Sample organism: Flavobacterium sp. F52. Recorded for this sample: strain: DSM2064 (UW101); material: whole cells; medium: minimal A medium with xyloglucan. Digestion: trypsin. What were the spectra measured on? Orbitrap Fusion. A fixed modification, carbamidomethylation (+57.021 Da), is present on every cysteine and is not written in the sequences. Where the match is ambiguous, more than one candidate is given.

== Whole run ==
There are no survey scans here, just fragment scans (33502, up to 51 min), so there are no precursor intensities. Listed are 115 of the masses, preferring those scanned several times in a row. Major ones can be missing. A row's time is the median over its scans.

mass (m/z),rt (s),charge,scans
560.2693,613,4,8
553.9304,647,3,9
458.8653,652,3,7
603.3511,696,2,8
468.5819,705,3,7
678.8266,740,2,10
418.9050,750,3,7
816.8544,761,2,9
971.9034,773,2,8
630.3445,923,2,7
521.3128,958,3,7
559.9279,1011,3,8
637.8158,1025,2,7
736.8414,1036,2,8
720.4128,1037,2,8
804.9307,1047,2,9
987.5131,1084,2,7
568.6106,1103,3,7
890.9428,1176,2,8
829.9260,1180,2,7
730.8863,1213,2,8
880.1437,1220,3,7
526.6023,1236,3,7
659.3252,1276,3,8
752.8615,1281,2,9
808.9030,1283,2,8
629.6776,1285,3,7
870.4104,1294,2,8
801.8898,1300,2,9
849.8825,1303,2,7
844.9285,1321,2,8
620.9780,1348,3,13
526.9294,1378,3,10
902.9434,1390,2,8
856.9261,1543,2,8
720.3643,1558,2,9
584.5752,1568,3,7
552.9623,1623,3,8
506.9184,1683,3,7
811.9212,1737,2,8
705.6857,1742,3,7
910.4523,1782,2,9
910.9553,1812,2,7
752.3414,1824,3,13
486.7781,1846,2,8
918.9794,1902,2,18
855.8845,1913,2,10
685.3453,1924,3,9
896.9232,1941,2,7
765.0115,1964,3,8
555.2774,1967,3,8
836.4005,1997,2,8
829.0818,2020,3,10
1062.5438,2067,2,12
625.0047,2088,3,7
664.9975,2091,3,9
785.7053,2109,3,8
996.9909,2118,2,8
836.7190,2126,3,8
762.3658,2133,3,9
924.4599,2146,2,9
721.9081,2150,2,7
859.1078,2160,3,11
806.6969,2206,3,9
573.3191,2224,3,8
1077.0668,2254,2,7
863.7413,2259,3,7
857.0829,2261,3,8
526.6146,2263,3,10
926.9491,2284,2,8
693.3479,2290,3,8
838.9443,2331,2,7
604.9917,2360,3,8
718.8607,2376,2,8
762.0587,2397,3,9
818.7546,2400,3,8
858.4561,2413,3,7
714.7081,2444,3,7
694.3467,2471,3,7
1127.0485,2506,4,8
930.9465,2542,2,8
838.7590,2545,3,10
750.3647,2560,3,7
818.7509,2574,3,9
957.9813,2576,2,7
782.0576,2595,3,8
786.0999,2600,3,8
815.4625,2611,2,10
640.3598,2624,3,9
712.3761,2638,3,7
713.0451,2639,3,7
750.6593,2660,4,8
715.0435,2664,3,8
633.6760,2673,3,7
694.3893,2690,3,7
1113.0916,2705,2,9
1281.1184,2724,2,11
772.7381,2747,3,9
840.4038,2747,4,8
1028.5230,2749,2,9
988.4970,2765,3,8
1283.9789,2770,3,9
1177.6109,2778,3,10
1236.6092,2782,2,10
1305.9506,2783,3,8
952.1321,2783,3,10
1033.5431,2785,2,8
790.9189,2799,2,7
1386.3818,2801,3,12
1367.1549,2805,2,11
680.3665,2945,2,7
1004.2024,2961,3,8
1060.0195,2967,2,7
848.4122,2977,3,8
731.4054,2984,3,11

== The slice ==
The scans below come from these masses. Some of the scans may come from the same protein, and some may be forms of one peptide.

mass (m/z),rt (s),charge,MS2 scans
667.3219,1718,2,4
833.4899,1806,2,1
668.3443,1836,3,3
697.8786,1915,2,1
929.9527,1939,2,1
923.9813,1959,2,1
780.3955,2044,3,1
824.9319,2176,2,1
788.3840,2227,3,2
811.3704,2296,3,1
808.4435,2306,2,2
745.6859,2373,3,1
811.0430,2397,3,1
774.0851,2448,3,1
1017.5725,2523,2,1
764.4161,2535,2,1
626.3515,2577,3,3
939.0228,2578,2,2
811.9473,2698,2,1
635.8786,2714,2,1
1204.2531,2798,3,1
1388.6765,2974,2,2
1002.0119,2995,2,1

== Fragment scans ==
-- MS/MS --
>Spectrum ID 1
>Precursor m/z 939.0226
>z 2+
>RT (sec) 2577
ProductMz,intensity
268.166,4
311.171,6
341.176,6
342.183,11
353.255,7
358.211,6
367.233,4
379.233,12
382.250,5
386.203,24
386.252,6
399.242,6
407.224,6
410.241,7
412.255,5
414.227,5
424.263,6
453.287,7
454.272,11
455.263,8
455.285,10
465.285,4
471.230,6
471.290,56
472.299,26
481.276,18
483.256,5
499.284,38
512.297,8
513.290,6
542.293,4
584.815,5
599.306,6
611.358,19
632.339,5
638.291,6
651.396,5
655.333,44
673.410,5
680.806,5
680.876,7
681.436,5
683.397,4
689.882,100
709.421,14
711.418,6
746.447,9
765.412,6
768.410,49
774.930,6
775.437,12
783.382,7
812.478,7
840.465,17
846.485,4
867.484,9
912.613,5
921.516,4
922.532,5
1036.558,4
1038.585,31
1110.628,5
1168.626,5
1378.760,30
Assignments: 655.33 y6 | 768.41 y7 | 867.48 y8 | 1168.63 y11 | 584.82 y11 2+ | 1378.76 y13 | 689.88 y13 2+ | 774.93 y15 2+ | 386.20 b5 | 499.28 b6 | 709.42 b8 | 840.47 b9 | 638.29 y6-NH3 | 680.88 y13-H2O 2+ | 311.17 b4-H2O | 481.28 b6-H2O | 921.52 b10-H2O | 471.29 a6 | 268.17 int GLP | 342.18 int PLM | 611.36 int PLMVAV
Assignment: AGSLGLPLMVAVIGGQTHR
Estimated probability: 0.90
From: a variant or close relative of Alkanal monooxygenase alpha chain (luxA_2, A0AAC9D3C9, Flavobacterium anhuiense)

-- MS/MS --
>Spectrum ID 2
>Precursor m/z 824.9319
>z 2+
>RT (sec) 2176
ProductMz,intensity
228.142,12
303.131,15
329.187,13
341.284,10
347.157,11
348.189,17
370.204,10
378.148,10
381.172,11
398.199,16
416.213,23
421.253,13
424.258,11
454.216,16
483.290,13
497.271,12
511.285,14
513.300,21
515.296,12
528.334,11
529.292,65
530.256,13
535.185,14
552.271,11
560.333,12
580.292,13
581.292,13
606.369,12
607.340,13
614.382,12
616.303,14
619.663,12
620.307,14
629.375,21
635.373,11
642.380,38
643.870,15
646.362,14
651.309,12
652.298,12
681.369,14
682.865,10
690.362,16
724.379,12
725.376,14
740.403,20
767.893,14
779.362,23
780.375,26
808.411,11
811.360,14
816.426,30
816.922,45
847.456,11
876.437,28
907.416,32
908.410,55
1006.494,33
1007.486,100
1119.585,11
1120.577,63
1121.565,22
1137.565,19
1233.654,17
Assignments: 421.25 y3 | 651.31 y5 | 908.41 y7 | 1007.49 y8 | 1120.58 y9 | 1233.65 y10 | 681.37 y11 2+ | 416.21 b4 | 529.29 b5 | 642.38 b6 | 552.27 y9-NH3 2+ | 398.20 b4-H2O | 511.29 b5-H2O | 614.38 a6 | 816.43 parent-NH3 2+ | 303.13 int SSQ | 816.92 parent-NH3 2+ isotope
Assignment: LSSQILVQEN(+0.98)DFVR
Estimated probability: 0.65
Competing matches: LSSQILVQ(+0.98)ENDFVR - 0.30
Same sequence; the site is what is uncertain.
From: DNA-directed RNA polymerase subunit beta' (rpoC, A0A444W0W1, Flavobacterium anhuiense)

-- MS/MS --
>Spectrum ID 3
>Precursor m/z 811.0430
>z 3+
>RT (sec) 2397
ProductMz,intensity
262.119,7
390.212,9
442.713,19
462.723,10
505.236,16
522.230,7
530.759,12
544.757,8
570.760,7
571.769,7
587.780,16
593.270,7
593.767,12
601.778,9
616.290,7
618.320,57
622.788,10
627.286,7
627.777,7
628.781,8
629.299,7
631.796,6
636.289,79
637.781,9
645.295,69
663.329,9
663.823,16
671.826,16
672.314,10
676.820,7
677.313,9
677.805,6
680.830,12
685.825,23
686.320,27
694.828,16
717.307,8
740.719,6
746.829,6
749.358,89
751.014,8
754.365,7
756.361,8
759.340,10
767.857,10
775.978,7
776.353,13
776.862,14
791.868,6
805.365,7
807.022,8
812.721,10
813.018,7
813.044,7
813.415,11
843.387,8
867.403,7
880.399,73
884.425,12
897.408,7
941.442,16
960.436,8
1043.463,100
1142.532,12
Assignments: 390.21 y4 | 505.24 y5 | 618.32 y6 | 749.36 y7 | 880.40 y8 | 1043.46 y9 | 522.23 y9 2+ | 1142.53 y10 | 571.77 y10 2+ | 672.31 y12 2+ | 756.36 b6 | 884.43 b7 | 442.71 b7 2+ | 941.44 b8 | 544.76 b9 2+ | 601.78 b10 2+ | 645.30 b11 2+ | 694.83 b12 2+ | 776.35 b13 2+ | 867.40 b7-NH3 | 593.27 b10-NH3 2+ | 636.29 b11-H2O 2+ | 685.83 b12-H2O 2+ | 686.32 b12-NH3 2+ | 767.86 b13-NH3 2+ | 805.37 parent-NH3 3+ | 262.12 int FN
Assignment: NIREDQQGFNSVYMMLDSGAR
Estimated probability: 0.99
From: DNA-directed RNA polymerase subunit beta' (rpoC, A0A444W0W1, Flavobacterium anhuiense)

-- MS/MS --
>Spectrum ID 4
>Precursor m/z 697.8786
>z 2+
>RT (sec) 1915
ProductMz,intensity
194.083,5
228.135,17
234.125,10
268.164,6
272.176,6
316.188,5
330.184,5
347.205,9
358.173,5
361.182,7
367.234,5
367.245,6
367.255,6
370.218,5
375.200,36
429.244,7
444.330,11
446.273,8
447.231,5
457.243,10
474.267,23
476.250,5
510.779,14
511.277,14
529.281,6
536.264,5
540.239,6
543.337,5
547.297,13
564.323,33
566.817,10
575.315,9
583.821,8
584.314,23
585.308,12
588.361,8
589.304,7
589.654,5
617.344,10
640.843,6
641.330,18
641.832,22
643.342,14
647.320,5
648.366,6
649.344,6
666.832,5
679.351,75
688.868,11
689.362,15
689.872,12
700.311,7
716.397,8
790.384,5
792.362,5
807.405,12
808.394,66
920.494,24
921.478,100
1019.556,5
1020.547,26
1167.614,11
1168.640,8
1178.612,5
Assignments: 564.32 y4 | 679.35 y5 | 808.39 y6 | 921.48 y7 | 1020.55 y8 | 510.78 y8 2+ | 1167.61 y9 | 584.31 y9 2+ | 641.33 y10 2+ | 228.14 b2 | 375.20 b3 | 474.27 b4 | 716.40 b6 | 547.30 y4-NH3 | 790.38 y6-H2O | 358.17 b3-NH3 | 457.24 b4-NH3 | 347.21 a3 | 446.27 a4 | 688.87 parent-H2O 2+ | 689.36 parent-NH3 2+ | 511.28 y8 2+ isotope | 641.83 y10 2+ isotope
Assignment: LNFVLEN(+0.98)NFKR
Estimated probability: 0.90
From: Asparagine--tRNA ligase (asnS, A0AAC9GI79, Flavobacterium anhuiense)

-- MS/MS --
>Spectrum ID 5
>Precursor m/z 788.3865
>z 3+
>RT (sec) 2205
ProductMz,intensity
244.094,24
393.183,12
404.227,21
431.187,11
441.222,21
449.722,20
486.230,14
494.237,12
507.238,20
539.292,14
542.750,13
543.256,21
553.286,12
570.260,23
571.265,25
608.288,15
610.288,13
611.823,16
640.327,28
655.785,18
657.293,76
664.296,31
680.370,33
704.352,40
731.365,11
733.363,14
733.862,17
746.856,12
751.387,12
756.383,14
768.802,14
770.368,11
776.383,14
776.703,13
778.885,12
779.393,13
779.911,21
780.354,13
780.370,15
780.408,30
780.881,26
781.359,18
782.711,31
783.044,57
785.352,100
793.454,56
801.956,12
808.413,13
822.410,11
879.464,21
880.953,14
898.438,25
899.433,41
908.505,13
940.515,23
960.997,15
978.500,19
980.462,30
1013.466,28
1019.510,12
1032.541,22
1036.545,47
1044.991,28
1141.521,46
Assignments: 441.22 y3 | 570.26 y4 | 657.29 y5 | 785.35 y6 | 393.18 y6 2+ | 898.44 y7 | 449.72 y7 2+ | 1013.47 y8 | 507.24 y8 2+ | 542.75 y9 2+ | 1141.52 y10 | 571.27 y10 2+ | 664.30 y11 2+ | 980.46 y16 2+ | 404.23 b3 | 680.37 b5 | 793.45 b6 | 1036.55 b8 | 611.82 b9 2+ | 640.33 b10 2+ | 733.36 b12 2+ | 655.79 y11-NH3 2+ | 1019.51 b8-NH3 | 780.88 b13-H2O 2+ | 782.71 parent-NH3 3+ | 244.09 int NE | 543.26 int INEW | 733.86 b12 2+ isotope | 783.04 parent-NH3 3+ isotope
Assignment: KFQYLINEWGADLQSEHER
Estimated probability: 0.99
From: Asparagine--tRNA ligase (asnS, A0AAC9GI79, Flavobacterium anhuiense)

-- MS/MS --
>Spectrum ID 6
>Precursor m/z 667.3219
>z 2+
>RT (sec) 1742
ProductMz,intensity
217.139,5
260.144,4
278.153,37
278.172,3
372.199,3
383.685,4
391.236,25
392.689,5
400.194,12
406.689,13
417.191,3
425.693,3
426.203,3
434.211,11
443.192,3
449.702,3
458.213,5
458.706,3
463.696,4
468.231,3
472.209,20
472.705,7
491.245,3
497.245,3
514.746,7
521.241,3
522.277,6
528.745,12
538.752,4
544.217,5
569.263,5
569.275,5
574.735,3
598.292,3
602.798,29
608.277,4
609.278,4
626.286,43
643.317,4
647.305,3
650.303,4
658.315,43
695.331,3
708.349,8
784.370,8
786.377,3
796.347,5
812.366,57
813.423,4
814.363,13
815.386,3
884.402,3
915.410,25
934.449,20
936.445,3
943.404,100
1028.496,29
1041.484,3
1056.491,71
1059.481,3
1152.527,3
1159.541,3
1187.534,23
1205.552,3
Assignments: 278.15 y2 | 391.24 y3 | 522.28 y4 | 708.35 y5 | 934.45 y7 | 602.80 y9 2+ | 400.19 b3 | 497.25 b4 | 626.29 b5 | 812.37 b6 | 406.69 b6 2+ | 943.40 b7 | 472.21 b7 2+ | 1056.49 b8 | 528.75 b8 2+ | 1187.53 b9 | 260.14 y2-H2O | 608.28 b5-H2O | 463.70 b7-NH3 2+ | 372.20 a3 | 598.29 a5 | 784.37 a6 | 915.41 a7 | 1028.50 a8 | 1159.54 a9 | 658.32 parent-H2O 2+ | 544.22 int PEWM
Assignment: ENRPEWMIMK
Estimated probability: 0.99
From: DNA-directed RNA polymerase subunit beta' (rpoC, A0A444W0W1, Flavobacterium anhuiense)

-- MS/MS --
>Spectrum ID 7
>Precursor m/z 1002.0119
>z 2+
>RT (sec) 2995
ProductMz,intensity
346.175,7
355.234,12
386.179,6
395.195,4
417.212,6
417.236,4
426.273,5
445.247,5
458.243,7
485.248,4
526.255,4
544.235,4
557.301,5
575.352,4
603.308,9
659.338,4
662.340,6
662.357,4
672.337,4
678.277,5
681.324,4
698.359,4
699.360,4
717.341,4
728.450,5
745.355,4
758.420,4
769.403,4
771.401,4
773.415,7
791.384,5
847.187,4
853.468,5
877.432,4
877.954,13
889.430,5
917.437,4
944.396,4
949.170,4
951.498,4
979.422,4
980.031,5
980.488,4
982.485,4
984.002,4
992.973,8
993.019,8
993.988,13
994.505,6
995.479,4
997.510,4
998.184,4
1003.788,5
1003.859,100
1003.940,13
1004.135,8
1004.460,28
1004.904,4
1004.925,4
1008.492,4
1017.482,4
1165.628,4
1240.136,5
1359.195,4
Assignments: 575.35 y5 | 877.95 y18 2+ | 951.50 y19 2+ | 386.18 b3 | 485.25 b4 | 698.36 b7 | 769.40 b8 | 773.42 y7-H2O | 993.02 parent-H2O 2+
Assignment: TFHVGGVAGGISEESSIVTR
Estimated probability: 0.90
From: DNA-directed RNA polymerase subunit beta' (rpoC, A0A444W0W1, Flavobacterium anhuiense)

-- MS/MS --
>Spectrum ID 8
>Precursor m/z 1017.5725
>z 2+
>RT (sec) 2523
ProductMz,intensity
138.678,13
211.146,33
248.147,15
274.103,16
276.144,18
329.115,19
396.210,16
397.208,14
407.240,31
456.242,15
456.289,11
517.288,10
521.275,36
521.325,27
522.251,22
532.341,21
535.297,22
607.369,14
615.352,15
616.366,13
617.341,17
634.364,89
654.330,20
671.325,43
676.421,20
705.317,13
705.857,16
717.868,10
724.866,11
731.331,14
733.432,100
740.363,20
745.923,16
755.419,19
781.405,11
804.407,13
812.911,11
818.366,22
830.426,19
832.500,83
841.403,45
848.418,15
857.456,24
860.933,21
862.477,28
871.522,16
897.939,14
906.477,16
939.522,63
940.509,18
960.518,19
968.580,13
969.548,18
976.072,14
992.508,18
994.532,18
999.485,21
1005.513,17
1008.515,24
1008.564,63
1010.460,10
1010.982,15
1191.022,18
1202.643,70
Assignments: 671.33 y4 | 992.51 y7 | 1202.64 y9 | 939.52 y15 2+ | 407.24 b4 | 521.28 b5 | 634.36 b6 | 733.43 b7 | 832.50 b8 | 862.48 y14-NH3 2+ | 276.14 b3-H2O | 617.34 b6-NH3 | 1008.56 parent-H2O 2+
Assignment: VGHINLVVPIAHIWYFR
Estimated probability: 0.99
From: DNA-directed RNA polymerase subunit beta' (rpoC, A0A444W0W1, Flavobacterium anhuiense)

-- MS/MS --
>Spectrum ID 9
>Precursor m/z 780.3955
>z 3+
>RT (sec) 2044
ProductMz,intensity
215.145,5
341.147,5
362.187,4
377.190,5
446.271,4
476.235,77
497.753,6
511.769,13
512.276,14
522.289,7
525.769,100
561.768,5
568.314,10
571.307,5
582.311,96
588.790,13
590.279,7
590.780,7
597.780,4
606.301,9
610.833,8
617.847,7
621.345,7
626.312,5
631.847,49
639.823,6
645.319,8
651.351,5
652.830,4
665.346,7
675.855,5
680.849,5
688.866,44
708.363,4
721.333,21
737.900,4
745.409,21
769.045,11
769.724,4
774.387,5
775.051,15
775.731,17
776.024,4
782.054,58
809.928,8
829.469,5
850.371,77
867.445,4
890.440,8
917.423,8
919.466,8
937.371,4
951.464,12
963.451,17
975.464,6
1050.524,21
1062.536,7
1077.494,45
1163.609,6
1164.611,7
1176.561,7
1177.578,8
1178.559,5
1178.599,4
Assignments: 446.27 y4 | 606.30 y5 | 721.33 y6 | 850.37 y7 | 963.45 y8 | 1077.49 y9 | 1176.56 y10 | 588.79 y10 2+ | 621.35 b5 | 951.46 b8 | 476.24 b8 2+ | 1050.52 b9 | 525.77 b9 2+ | 1163.61 b10 | 582.31 b10 2+ | 631.85 b11 2+ | 688.87 b12 2+ | 745.41 b13 2+ | 809.93 b14 2+ | 867.45 b15 2+ | 774.39 parent-H2O 3+ | 1164.61 b10 isotope
Assignment: RLHDVSQDVIVNIEDCGTLR
Estimated probability: 0.99
From: DNA-directed RNA polymerase subunit beta' (rpoC, A0A444W0W1, Flavobacterium anhuiense)

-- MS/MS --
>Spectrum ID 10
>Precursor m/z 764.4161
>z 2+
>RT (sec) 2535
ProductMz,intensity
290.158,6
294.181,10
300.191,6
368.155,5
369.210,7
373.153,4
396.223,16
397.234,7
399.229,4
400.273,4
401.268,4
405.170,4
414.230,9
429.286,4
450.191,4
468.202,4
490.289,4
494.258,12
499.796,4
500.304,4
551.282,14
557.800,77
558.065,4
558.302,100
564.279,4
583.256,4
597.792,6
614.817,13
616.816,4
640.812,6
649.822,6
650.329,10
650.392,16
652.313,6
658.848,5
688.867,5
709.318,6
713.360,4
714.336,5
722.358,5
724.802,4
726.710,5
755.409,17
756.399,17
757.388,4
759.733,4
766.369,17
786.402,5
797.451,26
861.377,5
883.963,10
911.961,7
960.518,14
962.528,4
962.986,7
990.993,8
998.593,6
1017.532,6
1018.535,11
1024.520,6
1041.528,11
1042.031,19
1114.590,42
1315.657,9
Assignments: 294.18 y2 | 650.39 y6 | 797.45 y7 | 399.23 y7 2+ | 960.52 y8 | 1017.53 y9 | 1114.59 y10 | 557.80 y10 2+ | 614.82 y11 2+ | 1315.66 y12 | 300.19 b3 | 414.23 b4 | 649.82 y12-NH3 2+ | 396.22 b4-H2O | 494.26 b5-NH3 | 551.28 b6-NH3 | 713.36 b7-H2O | 714.34 b7-NH3 | 755.41 parent-H2O 2+ | 564.28 int PGYFV | 558.30 y10 2+ isotope
Assignment: LVSNPGYFVSAVFK
Estimated probability: 0.99
From: Uncharacterized protein (NU08_2523, A0A444VYH2, Flavobacterium anhuiense)

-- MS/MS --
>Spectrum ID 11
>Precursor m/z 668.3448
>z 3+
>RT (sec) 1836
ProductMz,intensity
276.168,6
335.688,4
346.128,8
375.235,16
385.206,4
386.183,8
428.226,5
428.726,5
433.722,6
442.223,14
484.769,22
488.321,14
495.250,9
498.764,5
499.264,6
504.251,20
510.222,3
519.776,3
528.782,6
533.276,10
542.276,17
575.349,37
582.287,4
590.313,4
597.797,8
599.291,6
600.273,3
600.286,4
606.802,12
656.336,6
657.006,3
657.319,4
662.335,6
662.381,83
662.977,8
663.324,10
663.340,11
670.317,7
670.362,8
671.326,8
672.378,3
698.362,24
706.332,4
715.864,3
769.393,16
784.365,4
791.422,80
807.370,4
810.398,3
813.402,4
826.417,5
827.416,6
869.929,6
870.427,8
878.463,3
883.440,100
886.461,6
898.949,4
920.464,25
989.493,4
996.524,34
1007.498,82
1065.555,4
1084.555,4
The same neutral mass as scan 7, at another charge, but 19 min earlier. Recurring here: scan 7's b3, b7, b8 and y5.
Assignments: 276.17 y2 | 375.24 y3 | 488.32 y4 | 575.35 y5 | 662.38 y6 | 791.42 y7 | 920.46 y8 | 1007.50 y9 | 504.25 y9 2+ | 386.18 b3 | 542.28 b5 | 599.29 b6 | 698.36 b7 | 769.39 b8 | 385.21 b8 2+ | 826.42 b9 | 883.44 b10 | 442.22 b10 2+ | 996.52 b11 | 498.76 b11 2+ | 606.80 b13 2+ | 671.33 b14 2+ | 989.49 y9-H2O | 495.25 y9-H2O 2+ | 1065.56 b12-H2O | 533.28 b12-H2O 2+ | 597.80 b13-H2O 2+ | 670.36 a7 | 662.34 parent-H2O 3+ | 499.26 b11 2+ isotope
Assignment: TFHVGGVAGGISEESSIVTR
Estimated probability: 0.99
From: DNA-directed RNA polymerase subunit beta' (rpoC, A0A444W0W1, Flavobacterium anhuiense)

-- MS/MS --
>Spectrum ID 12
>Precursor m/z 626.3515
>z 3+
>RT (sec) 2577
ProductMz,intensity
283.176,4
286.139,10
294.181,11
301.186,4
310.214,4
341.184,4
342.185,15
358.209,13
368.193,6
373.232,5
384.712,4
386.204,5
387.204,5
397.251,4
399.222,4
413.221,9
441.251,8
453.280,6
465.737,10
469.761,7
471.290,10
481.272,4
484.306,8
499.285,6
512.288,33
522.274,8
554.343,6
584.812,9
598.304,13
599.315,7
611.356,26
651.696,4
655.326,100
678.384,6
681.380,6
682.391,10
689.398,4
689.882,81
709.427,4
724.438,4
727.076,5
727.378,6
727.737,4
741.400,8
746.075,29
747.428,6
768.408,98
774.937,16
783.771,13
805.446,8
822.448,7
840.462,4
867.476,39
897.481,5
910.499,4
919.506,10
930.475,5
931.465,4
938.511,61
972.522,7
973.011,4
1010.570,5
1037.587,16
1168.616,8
Same neutral mass as scan 1, at another charge and at about the same time. Shared peaks include scan 1's b9, y6, y7, y8, y11, y11 2+, y13 2+ and y15 2+.
Assignments: 413.22 y3 | 598.30 y5 | 655.33 y6 | 768.41 y7 | 384.71 y7 2+ | 867.48 y8 | 938.51 y9 | 469.76 y9 2+ | 1037.59 y10 | 1168.62 y11 | 584.81 y11 2+ | 689.88 y13 2+ | 774.94 y15 2+ | 386.20 b5 | 499.29 b6 | 709.43 b8 | 840.46 b9 | 1010.57 b11 | 681.38 y13-NH3 2+ | 368.19 b5-H2O | 481.27 b6-H2O | 822.45 b9-H2O | 358.21 a5 | 471.29 a6 | 342.19 int PLM | 441.25 int PLMV | 512.29 int PLMVA | 611.36 int PLMVAV
Assignment: AGSLGLPLMVAVIGGQTHR
Estimated probability: 0.99
From: a variant or close relative of Alkanal monooxygenase alpha chain (luxA_2, A0AAC9D3C9, Flavobacterium anhuiense)

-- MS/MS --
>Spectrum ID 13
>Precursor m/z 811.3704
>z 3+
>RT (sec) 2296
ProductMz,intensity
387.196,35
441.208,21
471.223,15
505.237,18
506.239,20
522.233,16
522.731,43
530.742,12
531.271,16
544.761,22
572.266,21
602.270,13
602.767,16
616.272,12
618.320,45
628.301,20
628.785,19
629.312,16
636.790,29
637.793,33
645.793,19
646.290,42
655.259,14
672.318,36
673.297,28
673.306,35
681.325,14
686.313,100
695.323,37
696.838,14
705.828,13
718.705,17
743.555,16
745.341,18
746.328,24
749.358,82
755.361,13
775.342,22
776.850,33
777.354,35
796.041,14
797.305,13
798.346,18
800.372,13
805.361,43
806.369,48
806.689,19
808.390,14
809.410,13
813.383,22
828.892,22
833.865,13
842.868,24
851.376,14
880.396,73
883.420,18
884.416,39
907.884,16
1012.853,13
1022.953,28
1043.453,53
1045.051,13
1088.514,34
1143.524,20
Relative to scan 3, this peptide measures about 0.98 Da heavier. Recurring here: that scan's b7, b9 2+, y5, y6, y7, y8, y9 and y9 2+. Shifted by that mass, divided by the ion's charge: that scan's b10 2+ to 602.27, b11 2+ to 645.79, b12 2+ to 695.32, b13 2+ to 776.85.
Assignments: 505.24 y5 | 618.32 y6 | 749.36 y7 | 880.40 y8 | 1043.45 y9 | 522.23 y9 2+ | 746.33 y13 2+ | 628.30 b5 | 884.42 b7 | 471.22 b8 2+ | 1088.51 b9 | 544.76 b9 2+ | 602.27 b10 2+ | 645.79 b11 2+ | 695.32 b12 2+ | 776.85 b13 2+ | 907.88 b15 2+ | 636.79 b11-H2O 2+ | 686.31 b12-H2O 2+ | 833.87 b14-NH3 2+ | 805.36 parent-H2O 3+ | 602.77 b10 2+ isotope | 777.35 b13 2+ isotope
Assignment: NIREDQQGFN(+0.98)SVYMMLDSGAR
Estimated probability: 0.98
From: DNA-directed RNA polymerase subunit beta' (rpoC, A0A444W0W1, Flavobacterium anhuiense)

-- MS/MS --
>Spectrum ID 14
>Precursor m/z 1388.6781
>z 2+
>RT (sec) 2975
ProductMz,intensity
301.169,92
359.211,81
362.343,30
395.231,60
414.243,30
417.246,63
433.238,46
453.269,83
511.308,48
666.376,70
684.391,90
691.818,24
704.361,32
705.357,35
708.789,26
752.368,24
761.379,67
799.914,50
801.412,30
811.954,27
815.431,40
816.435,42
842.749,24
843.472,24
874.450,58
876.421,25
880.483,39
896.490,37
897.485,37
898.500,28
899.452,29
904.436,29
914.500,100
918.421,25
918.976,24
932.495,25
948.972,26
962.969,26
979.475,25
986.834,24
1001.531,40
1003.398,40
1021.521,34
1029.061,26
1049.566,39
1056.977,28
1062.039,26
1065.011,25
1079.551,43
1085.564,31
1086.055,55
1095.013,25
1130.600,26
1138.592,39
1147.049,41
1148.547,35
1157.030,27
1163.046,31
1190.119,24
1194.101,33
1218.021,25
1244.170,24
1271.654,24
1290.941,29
Assignments: 433.24 y4 | 704.36 y7 | 761.38 y8 | 874.45 y9 | 1021.52 y10 | 684.39 b6 | 815.43 b7 | 914.50 b8 | 1001.53 b9 | 1095.01 y22-NH3 2+ | 666.38 b6-H2O | 896.49 b8-H2O | 897.49 b8-NH3 | 816.44 b7 isotope
Assignment: TILENIMVSYAGGDSFGFLGGDVNATK
Estimated probability: 0.90

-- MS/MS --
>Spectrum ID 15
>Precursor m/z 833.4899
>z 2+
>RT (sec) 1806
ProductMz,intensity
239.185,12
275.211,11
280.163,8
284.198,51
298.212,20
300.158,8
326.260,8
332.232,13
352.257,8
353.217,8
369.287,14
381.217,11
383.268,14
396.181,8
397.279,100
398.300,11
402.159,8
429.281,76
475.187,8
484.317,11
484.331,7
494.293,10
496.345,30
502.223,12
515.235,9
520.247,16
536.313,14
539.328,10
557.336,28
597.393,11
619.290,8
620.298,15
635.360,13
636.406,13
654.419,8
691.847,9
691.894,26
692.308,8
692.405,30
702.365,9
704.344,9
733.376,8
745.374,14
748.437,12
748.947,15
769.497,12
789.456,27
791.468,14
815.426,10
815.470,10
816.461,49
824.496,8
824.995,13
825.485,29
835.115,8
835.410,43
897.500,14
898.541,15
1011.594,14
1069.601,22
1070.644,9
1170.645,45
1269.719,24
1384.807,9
Assignments: 275.21 y2 | 332.23 y3 | 429.28 y4 | 557.34 y5 | 769.50 y7 | 898.54 y8 | 1069.60 y10 | 1170.65 y11 | 1269.72 y12 | 635.36 y12 2+ | 691.89 y13 2+ | 748.44 y14 2+ | 284.20 b3 | 397.28 b4 | 496.35 b5 | 597.39 b6 | 654.42 b7 | 897.50 b9 | 636.41 b7-H2O | 369.29 a4 | 824.50 parent-H2O 2+ | 825.00 parent-NH3 2+ | 298.21 int AIL | 402.16 int TGNE
Assignment: VAILVTGNELVQPGKK
Estimated probability: 0.90

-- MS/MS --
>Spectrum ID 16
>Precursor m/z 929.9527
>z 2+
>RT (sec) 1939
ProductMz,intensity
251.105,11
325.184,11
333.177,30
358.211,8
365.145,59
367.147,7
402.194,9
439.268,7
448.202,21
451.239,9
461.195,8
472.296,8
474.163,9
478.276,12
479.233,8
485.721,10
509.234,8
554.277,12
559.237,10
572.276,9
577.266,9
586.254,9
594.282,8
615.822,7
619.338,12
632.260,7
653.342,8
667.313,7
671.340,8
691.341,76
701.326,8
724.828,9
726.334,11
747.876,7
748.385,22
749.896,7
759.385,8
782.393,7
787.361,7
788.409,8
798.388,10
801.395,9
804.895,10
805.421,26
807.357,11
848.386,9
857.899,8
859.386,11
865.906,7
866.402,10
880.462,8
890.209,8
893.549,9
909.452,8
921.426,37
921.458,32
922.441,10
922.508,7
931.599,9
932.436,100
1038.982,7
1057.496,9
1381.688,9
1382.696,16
Assignments: 333.18 y3 | 448.20 y4 | 807.36 y7 | 1057.50 y9 | 1381.69 y13 | 691.34 y13 2+ | 747.88 y14 2+ | 804.90 y15 2+ | 251.11 b2 | 365.15 b3 | 559.24 y5-H2O | 461.20 b4-NH3 | 921.46 b9-H2O | 922.44 b9-NH3 | 848.39 b16-NH3 2+ | 921.43 parent-NH3 2+ | 325.18 int NLP | 1382.70 y13 isotope
Assignment: SYNLPVGAHLMVEDGEK
Estimated probability: 0.90
From: DNA-directed RNA polymerase subunit beta' (rpoC, A0A444W0W1, Flavobacterium anhuiense) (or a close relative)

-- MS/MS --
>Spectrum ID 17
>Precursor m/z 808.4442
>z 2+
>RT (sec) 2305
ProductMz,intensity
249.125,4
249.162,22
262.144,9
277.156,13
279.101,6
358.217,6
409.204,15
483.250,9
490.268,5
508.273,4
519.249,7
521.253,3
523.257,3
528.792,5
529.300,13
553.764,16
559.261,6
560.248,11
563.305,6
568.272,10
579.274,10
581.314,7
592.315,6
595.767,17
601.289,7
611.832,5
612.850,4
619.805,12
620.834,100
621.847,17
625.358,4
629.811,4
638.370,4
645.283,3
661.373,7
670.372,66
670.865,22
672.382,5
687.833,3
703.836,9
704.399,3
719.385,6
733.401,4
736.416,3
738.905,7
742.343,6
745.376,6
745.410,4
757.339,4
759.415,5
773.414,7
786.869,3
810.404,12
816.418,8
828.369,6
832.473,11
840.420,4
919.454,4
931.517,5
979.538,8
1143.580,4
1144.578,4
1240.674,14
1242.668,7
Assignments: 262.14 y2 | 409.20 y3 | 508.27 y4 | 528.79 y9 2+ | 1240.67 y11 | 620.83 y11 2+ | 670.37 y12 2+ | 277.16 b2 | 745.38 b7 | 490.27 y4-H2O | 563.31 y10-H2O 2+ | 611.83 y11-H2O 2+ | 661.37 y12-H2O 2+ | 358.22 b3-H2O | 249.16 a2 | 483.25 int PSQGI
Assignment: YIVPSQGIHLVFDK
Estimated probability: 0.99

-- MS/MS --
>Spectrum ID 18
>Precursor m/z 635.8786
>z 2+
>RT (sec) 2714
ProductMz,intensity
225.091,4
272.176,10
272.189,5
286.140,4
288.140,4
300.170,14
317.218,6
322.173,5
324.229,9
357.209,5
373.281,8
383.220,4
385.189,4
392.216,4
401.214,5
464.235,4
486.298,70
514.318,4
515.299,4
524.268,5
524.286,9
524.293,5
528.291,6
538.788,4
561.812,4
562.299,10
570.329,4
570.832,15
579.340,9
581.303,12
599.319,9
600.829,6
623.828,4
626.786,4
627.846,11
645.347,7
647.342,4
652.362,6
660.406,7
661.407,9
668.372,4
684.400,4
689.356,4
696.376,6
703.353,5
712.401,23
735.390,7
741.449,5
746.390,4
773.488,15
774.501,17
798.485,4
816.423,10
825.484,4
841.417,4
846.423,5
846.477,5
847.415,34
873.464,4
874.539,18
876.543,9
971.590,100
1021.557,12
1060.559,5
Assignments: 373.28 y3 | 660.41 y5 | 773.49 y6 | 874.54 y7 | 971.59 y8 | 486.30 y8 2+ | 579.34 y9 2+ | 300.17 b2 | 712.40 b6 | 570.33 y9-H2O 2+ | 272.18 a2 | 385.19 int WPT | 401.21 int LTW | 599.32 int PTLTW
Assignment: IWPTLTWILK
Estimated probability: 0.99
From: Uncharacterized protein (NU08_2523, A0A444VYH2, Flavobacterium anhuiense)

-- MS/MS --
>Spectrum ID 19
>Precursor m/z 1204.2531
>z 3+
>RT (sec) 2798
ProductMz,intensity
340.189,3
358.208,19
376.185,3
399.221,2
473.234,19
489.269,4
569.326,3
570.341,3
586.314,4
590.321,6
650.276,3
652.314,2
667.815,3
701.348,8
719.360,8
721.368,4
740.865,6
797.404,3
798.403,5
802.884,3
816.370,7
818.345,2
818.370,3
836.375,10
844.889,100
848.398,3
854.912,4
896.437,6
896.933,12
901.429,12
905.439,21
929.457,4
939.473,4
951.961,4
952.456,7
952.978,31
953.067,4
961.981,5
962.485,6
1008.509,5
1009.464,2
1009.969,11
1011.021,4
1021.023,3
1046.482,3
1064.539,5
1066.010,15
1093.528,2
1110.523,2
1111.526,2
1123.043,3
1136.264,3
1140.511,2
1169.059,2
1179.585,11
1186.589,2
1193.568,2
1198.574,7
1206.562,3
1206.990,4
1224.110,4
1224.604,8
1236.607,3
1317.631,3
Assignments: 358.21 y3 | 473.23 y4 | 586.31 y5 | 701.35 y6 | 816.37 y7 | 929.46 y8 | 667.82 y11 2+ | 844.89 y14 2+ | 901.43 y15 2+ | 951.96 y16 2+ | 1009.46 y17 2+ | 1066.01 y18 2+ | 1179.59 y20 2+ | 1317.63 y22 2+ | 376.19 b3 | 489.27 b4 | 590.32 b5 | 719.36 b6 | 848.40 b7 | 1140.51 b9 | 836.38 y14-NH3 2+ | 1198.57 parent-NH3 3+ | 952.46 y16 2+ isotope
Assignment: LDFLTEEEYLNILDTLPQENQYLDDLDPNK
Estimated probability: 0.90
From: DNA-directed RNA polymerase subunit beta' (rpoC, A0A444W0W1, Flavobacterium anhuiense)

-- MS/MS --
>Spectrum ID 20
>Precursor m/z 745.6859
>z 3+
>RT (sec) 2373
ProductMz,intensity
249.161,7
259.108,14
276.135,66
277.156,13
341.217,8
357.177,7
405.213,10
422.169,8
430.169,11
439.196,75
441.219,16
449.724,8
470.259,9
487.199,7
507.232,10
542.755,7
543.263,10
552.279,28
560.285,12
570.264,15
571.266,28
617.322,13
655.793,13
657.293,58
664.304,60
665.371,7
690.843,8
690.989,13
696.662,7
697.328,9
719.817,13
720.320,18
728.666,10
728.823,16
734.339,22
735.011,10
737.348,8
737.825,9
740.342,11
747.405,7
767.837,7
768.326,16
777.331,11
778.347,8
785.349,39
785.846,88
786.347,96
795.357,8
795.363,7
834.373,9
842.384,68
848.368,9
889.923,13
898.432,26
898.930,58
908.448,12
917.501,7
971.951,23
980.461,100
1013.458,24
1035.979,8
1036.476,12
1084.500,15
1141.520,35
Compared with scan 5, this peptide measures about 128.10 Da lighter. Recurring here: that scan's y7 2+, y8, y8 2+, y9 2+, y10, y10 2+, y11 2+ and y16 2+. Moved by the same mass: scan 5's b5 to 552.28 (b4 here), b8 to 908.45 (b7 here).
Assignments: 441.22 y3 | 570.26 y4 | 657.29 y5 | 785.35 y6 | 898.43 y7 | 449.72 y7 2+ | 1013.46 y8 | 507.23 y8 2+ | 1084.50 y9 | 542.76 y9 2+ | 1141.52 y10 | 571.27 y10 2+ | 664.30 y11 2+ | 728.82 y12 2+ | 785.85 y13 2+ | 842.38 y14 2+ | 898.93 y15 2+ | 980.46 y16 2+ | 696.66 y17 3+ | 276.14 b2 | 439.20 b3 | 552.28 b4 | 665.37 b5 | 908.45 b7 | 768.33 y6-NH3 | 655.79 y11-NH3 2+ | 719.82 y12-H2O 2+ | 777.33 y13-NH3 2+ | 889.92 y15-H2O 2+ | 971.95 y16-NH3 2+ | 1035.98 y17-NH3 2+ | 259.11 b2-NH3 | 422.17 b3-NH3 | 249.16 int YL-CO | 277.16 int YL | 341.22 int LIN | 357.18 int INE | 405.21 int QYL | 430.17 int NEW | 470.26 int LINE | 720.32 y12-H2O 2+ isotope | 786.35 y13 2+ isotope | 1036.48 y17-NH3 2+ isotope
Assignment: FQYLINEWGADLQSEHER
Estimated probability: 0.99
From: Asparagine--tRNA ligase (asnS, A0AAC9GI79, Flavobacterium anhuiense)

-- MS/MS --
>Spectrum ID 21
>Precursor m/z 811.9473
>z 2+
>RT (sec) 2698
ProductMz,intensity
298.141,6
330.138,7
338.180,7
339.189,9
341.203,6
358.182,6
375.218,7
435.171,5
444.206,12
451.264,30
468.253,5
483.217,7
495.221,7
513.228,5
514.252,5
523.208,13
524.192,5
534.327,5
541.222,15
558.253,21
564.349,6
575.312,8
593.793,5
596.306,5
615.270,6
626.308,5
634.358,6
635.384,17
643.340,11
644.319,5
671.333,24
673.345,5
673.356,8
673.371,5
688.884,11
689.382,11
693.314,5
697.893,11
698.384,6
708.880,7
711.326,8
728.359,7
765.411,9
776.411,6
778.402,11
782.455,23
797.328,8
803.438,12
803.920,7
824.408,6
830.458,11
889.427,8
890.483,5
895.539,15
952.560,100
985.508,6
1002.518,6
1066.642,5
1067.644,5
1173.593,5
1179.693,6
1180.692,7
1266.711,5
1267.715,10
Assignments: 338.18 y2 | 451.26 y3 | 564.35 y4 | 635.38 y5 | 782.46 y6 | 895.54 y7 | 952.56 y8 | 1179.69 y10 | 1266.71 y11 | 697.89 y12 2+ | 444.21 b4 | 558.25 b5 | 671.33 b6 | 728.36 b7 | 688.88 y12-H2O 2+ | 689.38 y12-NH3 2+ | 541.22 b5-NH3 | 711.33 b7-NH3 | 824.41 b8-NH3 | 1267.72 b12-H2O | 643.34 a6 | 803.44 parent-NH3 2+ | 330.14 int QSN | 1180.69 y10 isotope
Assignment: IDQSNLGLFAILYR
Estimated probability: 0.99
From: Uncharacterized protein (NU08_2523, A0A444VYH2, Flavobacterium anhuiense)

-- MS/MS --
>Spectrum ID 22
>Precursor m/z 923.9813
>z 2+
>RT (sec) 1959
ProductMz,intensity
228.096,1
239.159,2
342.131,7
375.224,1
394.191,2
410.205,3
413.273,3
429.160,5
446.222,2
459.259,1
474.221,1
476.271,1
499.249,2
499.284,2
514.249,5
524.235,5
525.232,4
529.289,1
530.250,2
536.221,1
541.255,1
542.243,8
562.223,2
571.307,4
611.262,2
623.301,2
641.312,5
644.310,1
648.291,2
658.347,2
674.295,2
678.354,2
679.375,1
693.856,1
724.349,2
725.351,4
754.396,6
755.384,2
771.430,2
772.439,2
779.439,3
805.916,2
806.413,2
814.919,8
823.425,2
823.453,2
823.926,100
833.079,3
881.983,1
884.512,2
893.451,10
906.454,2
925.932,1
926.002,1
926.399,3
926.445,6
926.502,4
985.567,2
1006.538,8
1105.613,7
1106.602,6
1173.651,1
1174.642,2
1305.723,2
Assignments: 375.22 y3 | 476.27 y4 | 893.45 y8 | 1006.54 y9 | 1105.61 y10 | 1305.72 y12 | 823.93 y15 2+ | 542.24 b5 | 814.92 y15-H2O 2+ | 524.24 b5-H2O | 611.26 b6-H2O | 724.35 b7-H2O | 823.43 b8-H2O | 514.25 a5 | 342.13 int PED | 413.27 int SIVL | 429.16 int PEDS | 641.31 int PEDSIV
Assignment: SIPEDSIVLNTTTTEVK
Estimated probability: 0.99
From: Serine O-acetyltransferase (SAMN02927916_1426, A0ABY0LHW7, Flavobacterium anhuiense)

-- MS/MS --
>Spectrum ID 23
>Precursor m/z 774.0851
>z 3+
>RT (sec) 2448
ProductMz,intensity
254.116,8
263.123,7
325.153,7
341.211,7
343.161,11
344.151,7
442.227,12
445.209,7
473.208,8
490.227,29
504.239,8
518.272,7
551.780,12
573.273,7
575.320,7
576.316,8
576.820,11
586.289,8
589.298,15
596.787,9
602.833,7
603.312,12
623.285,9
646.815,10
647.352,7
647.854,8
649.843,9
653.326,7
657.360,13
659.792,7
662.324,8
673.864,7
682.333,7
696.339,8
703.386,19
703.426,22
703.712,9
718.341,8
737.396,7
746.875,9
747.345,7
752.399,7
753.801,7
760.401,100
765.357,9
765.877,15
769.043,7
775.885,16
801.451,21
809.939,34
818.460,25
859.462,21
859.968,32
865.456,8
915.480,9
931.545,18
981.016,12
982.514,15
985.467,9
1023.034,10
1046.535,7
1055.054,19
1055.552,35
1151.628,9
Assignments: 703.43 y6 | 818.46 y7 | 931.55 y8 | 1151.63 y10 | 576.32 y10 2+ | 647.35 y12 2+ | 760.40 y14 2+ | 809.94 y15 2+ | 859.46 y16 2+ | 981.02 y18 2+ | 603.31 b5 | 801.45 b7 | 602.83 y11-H2O 2+ | 915.48 y17-NH3 2+ | 586.29 b5-NH3 | 575.32 a5 | 343.16 int NEV | 442.23 int NEVV | 490.23 int FNEV | 647.85 y12 2+ isotope | 859.97 y16 2+ isotope
Assignment: VLFNEVVPEAAGYIN(+0.98)DVLTKK
Estimated probability: 0.90
From: DNA-directed RNA polymerase subunit beta' (rpoC, A0A444W0W1, Flavobacterium anhuiense)

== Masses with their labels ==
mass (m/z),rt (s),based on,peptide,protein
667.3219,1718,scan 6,ENRPEWMIMK,rpoC
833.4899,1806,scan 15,VAILVTGNELVQPGKK,-
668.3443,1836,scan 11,TFHVGGVAGGISEESSIVTR,rpoC
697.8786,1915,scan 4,LNFVLEN(+0.98)NFKR,asnS
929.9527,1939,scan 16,SYNLPVGAHLMVEDGEK,rpoC (or a close relative)
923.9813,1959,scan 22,SIPEDSIVLNTTTTEVK,Serine O-acetyltransferase (A0ABY0LHW7)
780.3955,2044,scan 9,RLHDVSQDVIVNIEDCGTLR,rpoC
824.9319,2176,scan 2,LSSQILVQEN(+0.98)DFVR (site uncertain),rpoC
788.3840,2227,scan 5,KFQYLINEWGADLQSEHER,asnS
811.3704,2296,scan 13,NIREDQQGFN(+0.98)SVYMMLDSGAR,rpoC
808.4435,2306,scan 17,YIVPSQGIHLVFDK,-
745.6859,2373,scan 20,FQYLINEWGADLQSEHER,asnS
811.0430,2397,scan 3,NIREDQQGFNSVYMMLDSGAR,rpoC
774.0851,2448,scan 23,VLFNEVVPEAAGYIN(+0.98)DVLTKK,rpoC
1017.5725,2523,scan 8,VGHINLVVPIAHIWYFR,rpoC
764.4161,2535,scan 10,LVSNPGYFVSAVFK,Uncharacterized protein (A0A444VYH2)
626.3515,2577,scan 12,AGSLGLPLMVAVIGGQTHR,a variant or close relative of Alkanal monooxygenase alpha chain (A0AAC9D3C9)
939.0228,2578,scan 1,AGSLGLPLMVAVIGGQTHR,a variant or close relative of Alkanal monooxygenase alpha chain (A0AAC9D3C9)
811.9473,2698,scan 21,IDQSNLGLFAILYR,Uncharacterized protein (A0A444VYH2)
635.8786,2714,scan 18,IWPTLTWILK,Uncharacterized protein (A0A444VYH2)
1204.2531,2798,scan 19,LDFLTEEEYLNILDTLPQENQYLDDLDPNK,rpoC
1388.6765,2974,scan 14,TILENIMVSYAGGDSFGFLGGDVNATK,-
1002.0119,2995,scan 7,TFHVGGVAGGISEESSIVTR,rpoC

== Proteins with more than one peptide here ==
- Scans 2, 3, 6, 7, 8, 9, 11, 13, 16, 19 and 23: 9 peptides of DNA-directed RNA polymerase subunit beta' (rpoC, A0A444W0W1, Flavobacterium anhuiense). These scans cover residues 123-139, 184-213, 273-282, 620-640, 741-761, 835-854, 970-989, 1126-1142 and 1219-1232 of its 1457 residues. 1 of the peptides could also come from a close relative.
- Scans 4, 5 and 20: 3 peptides of Asparagine--tRNA ligase (asnS, A0AAC9GI79, Flavobacterium anhuiense). These scans cover residues 306-316 and 336-354 of its 481 residues.
- Scans 10, 18 and 21: 3 peptides of Uncharacterized protein (NU08_2523, A0A444VYH2, Flavobacterium anhuiense). These scans cover residues 23-36, 156-165 and 218-231 of its 261 residues.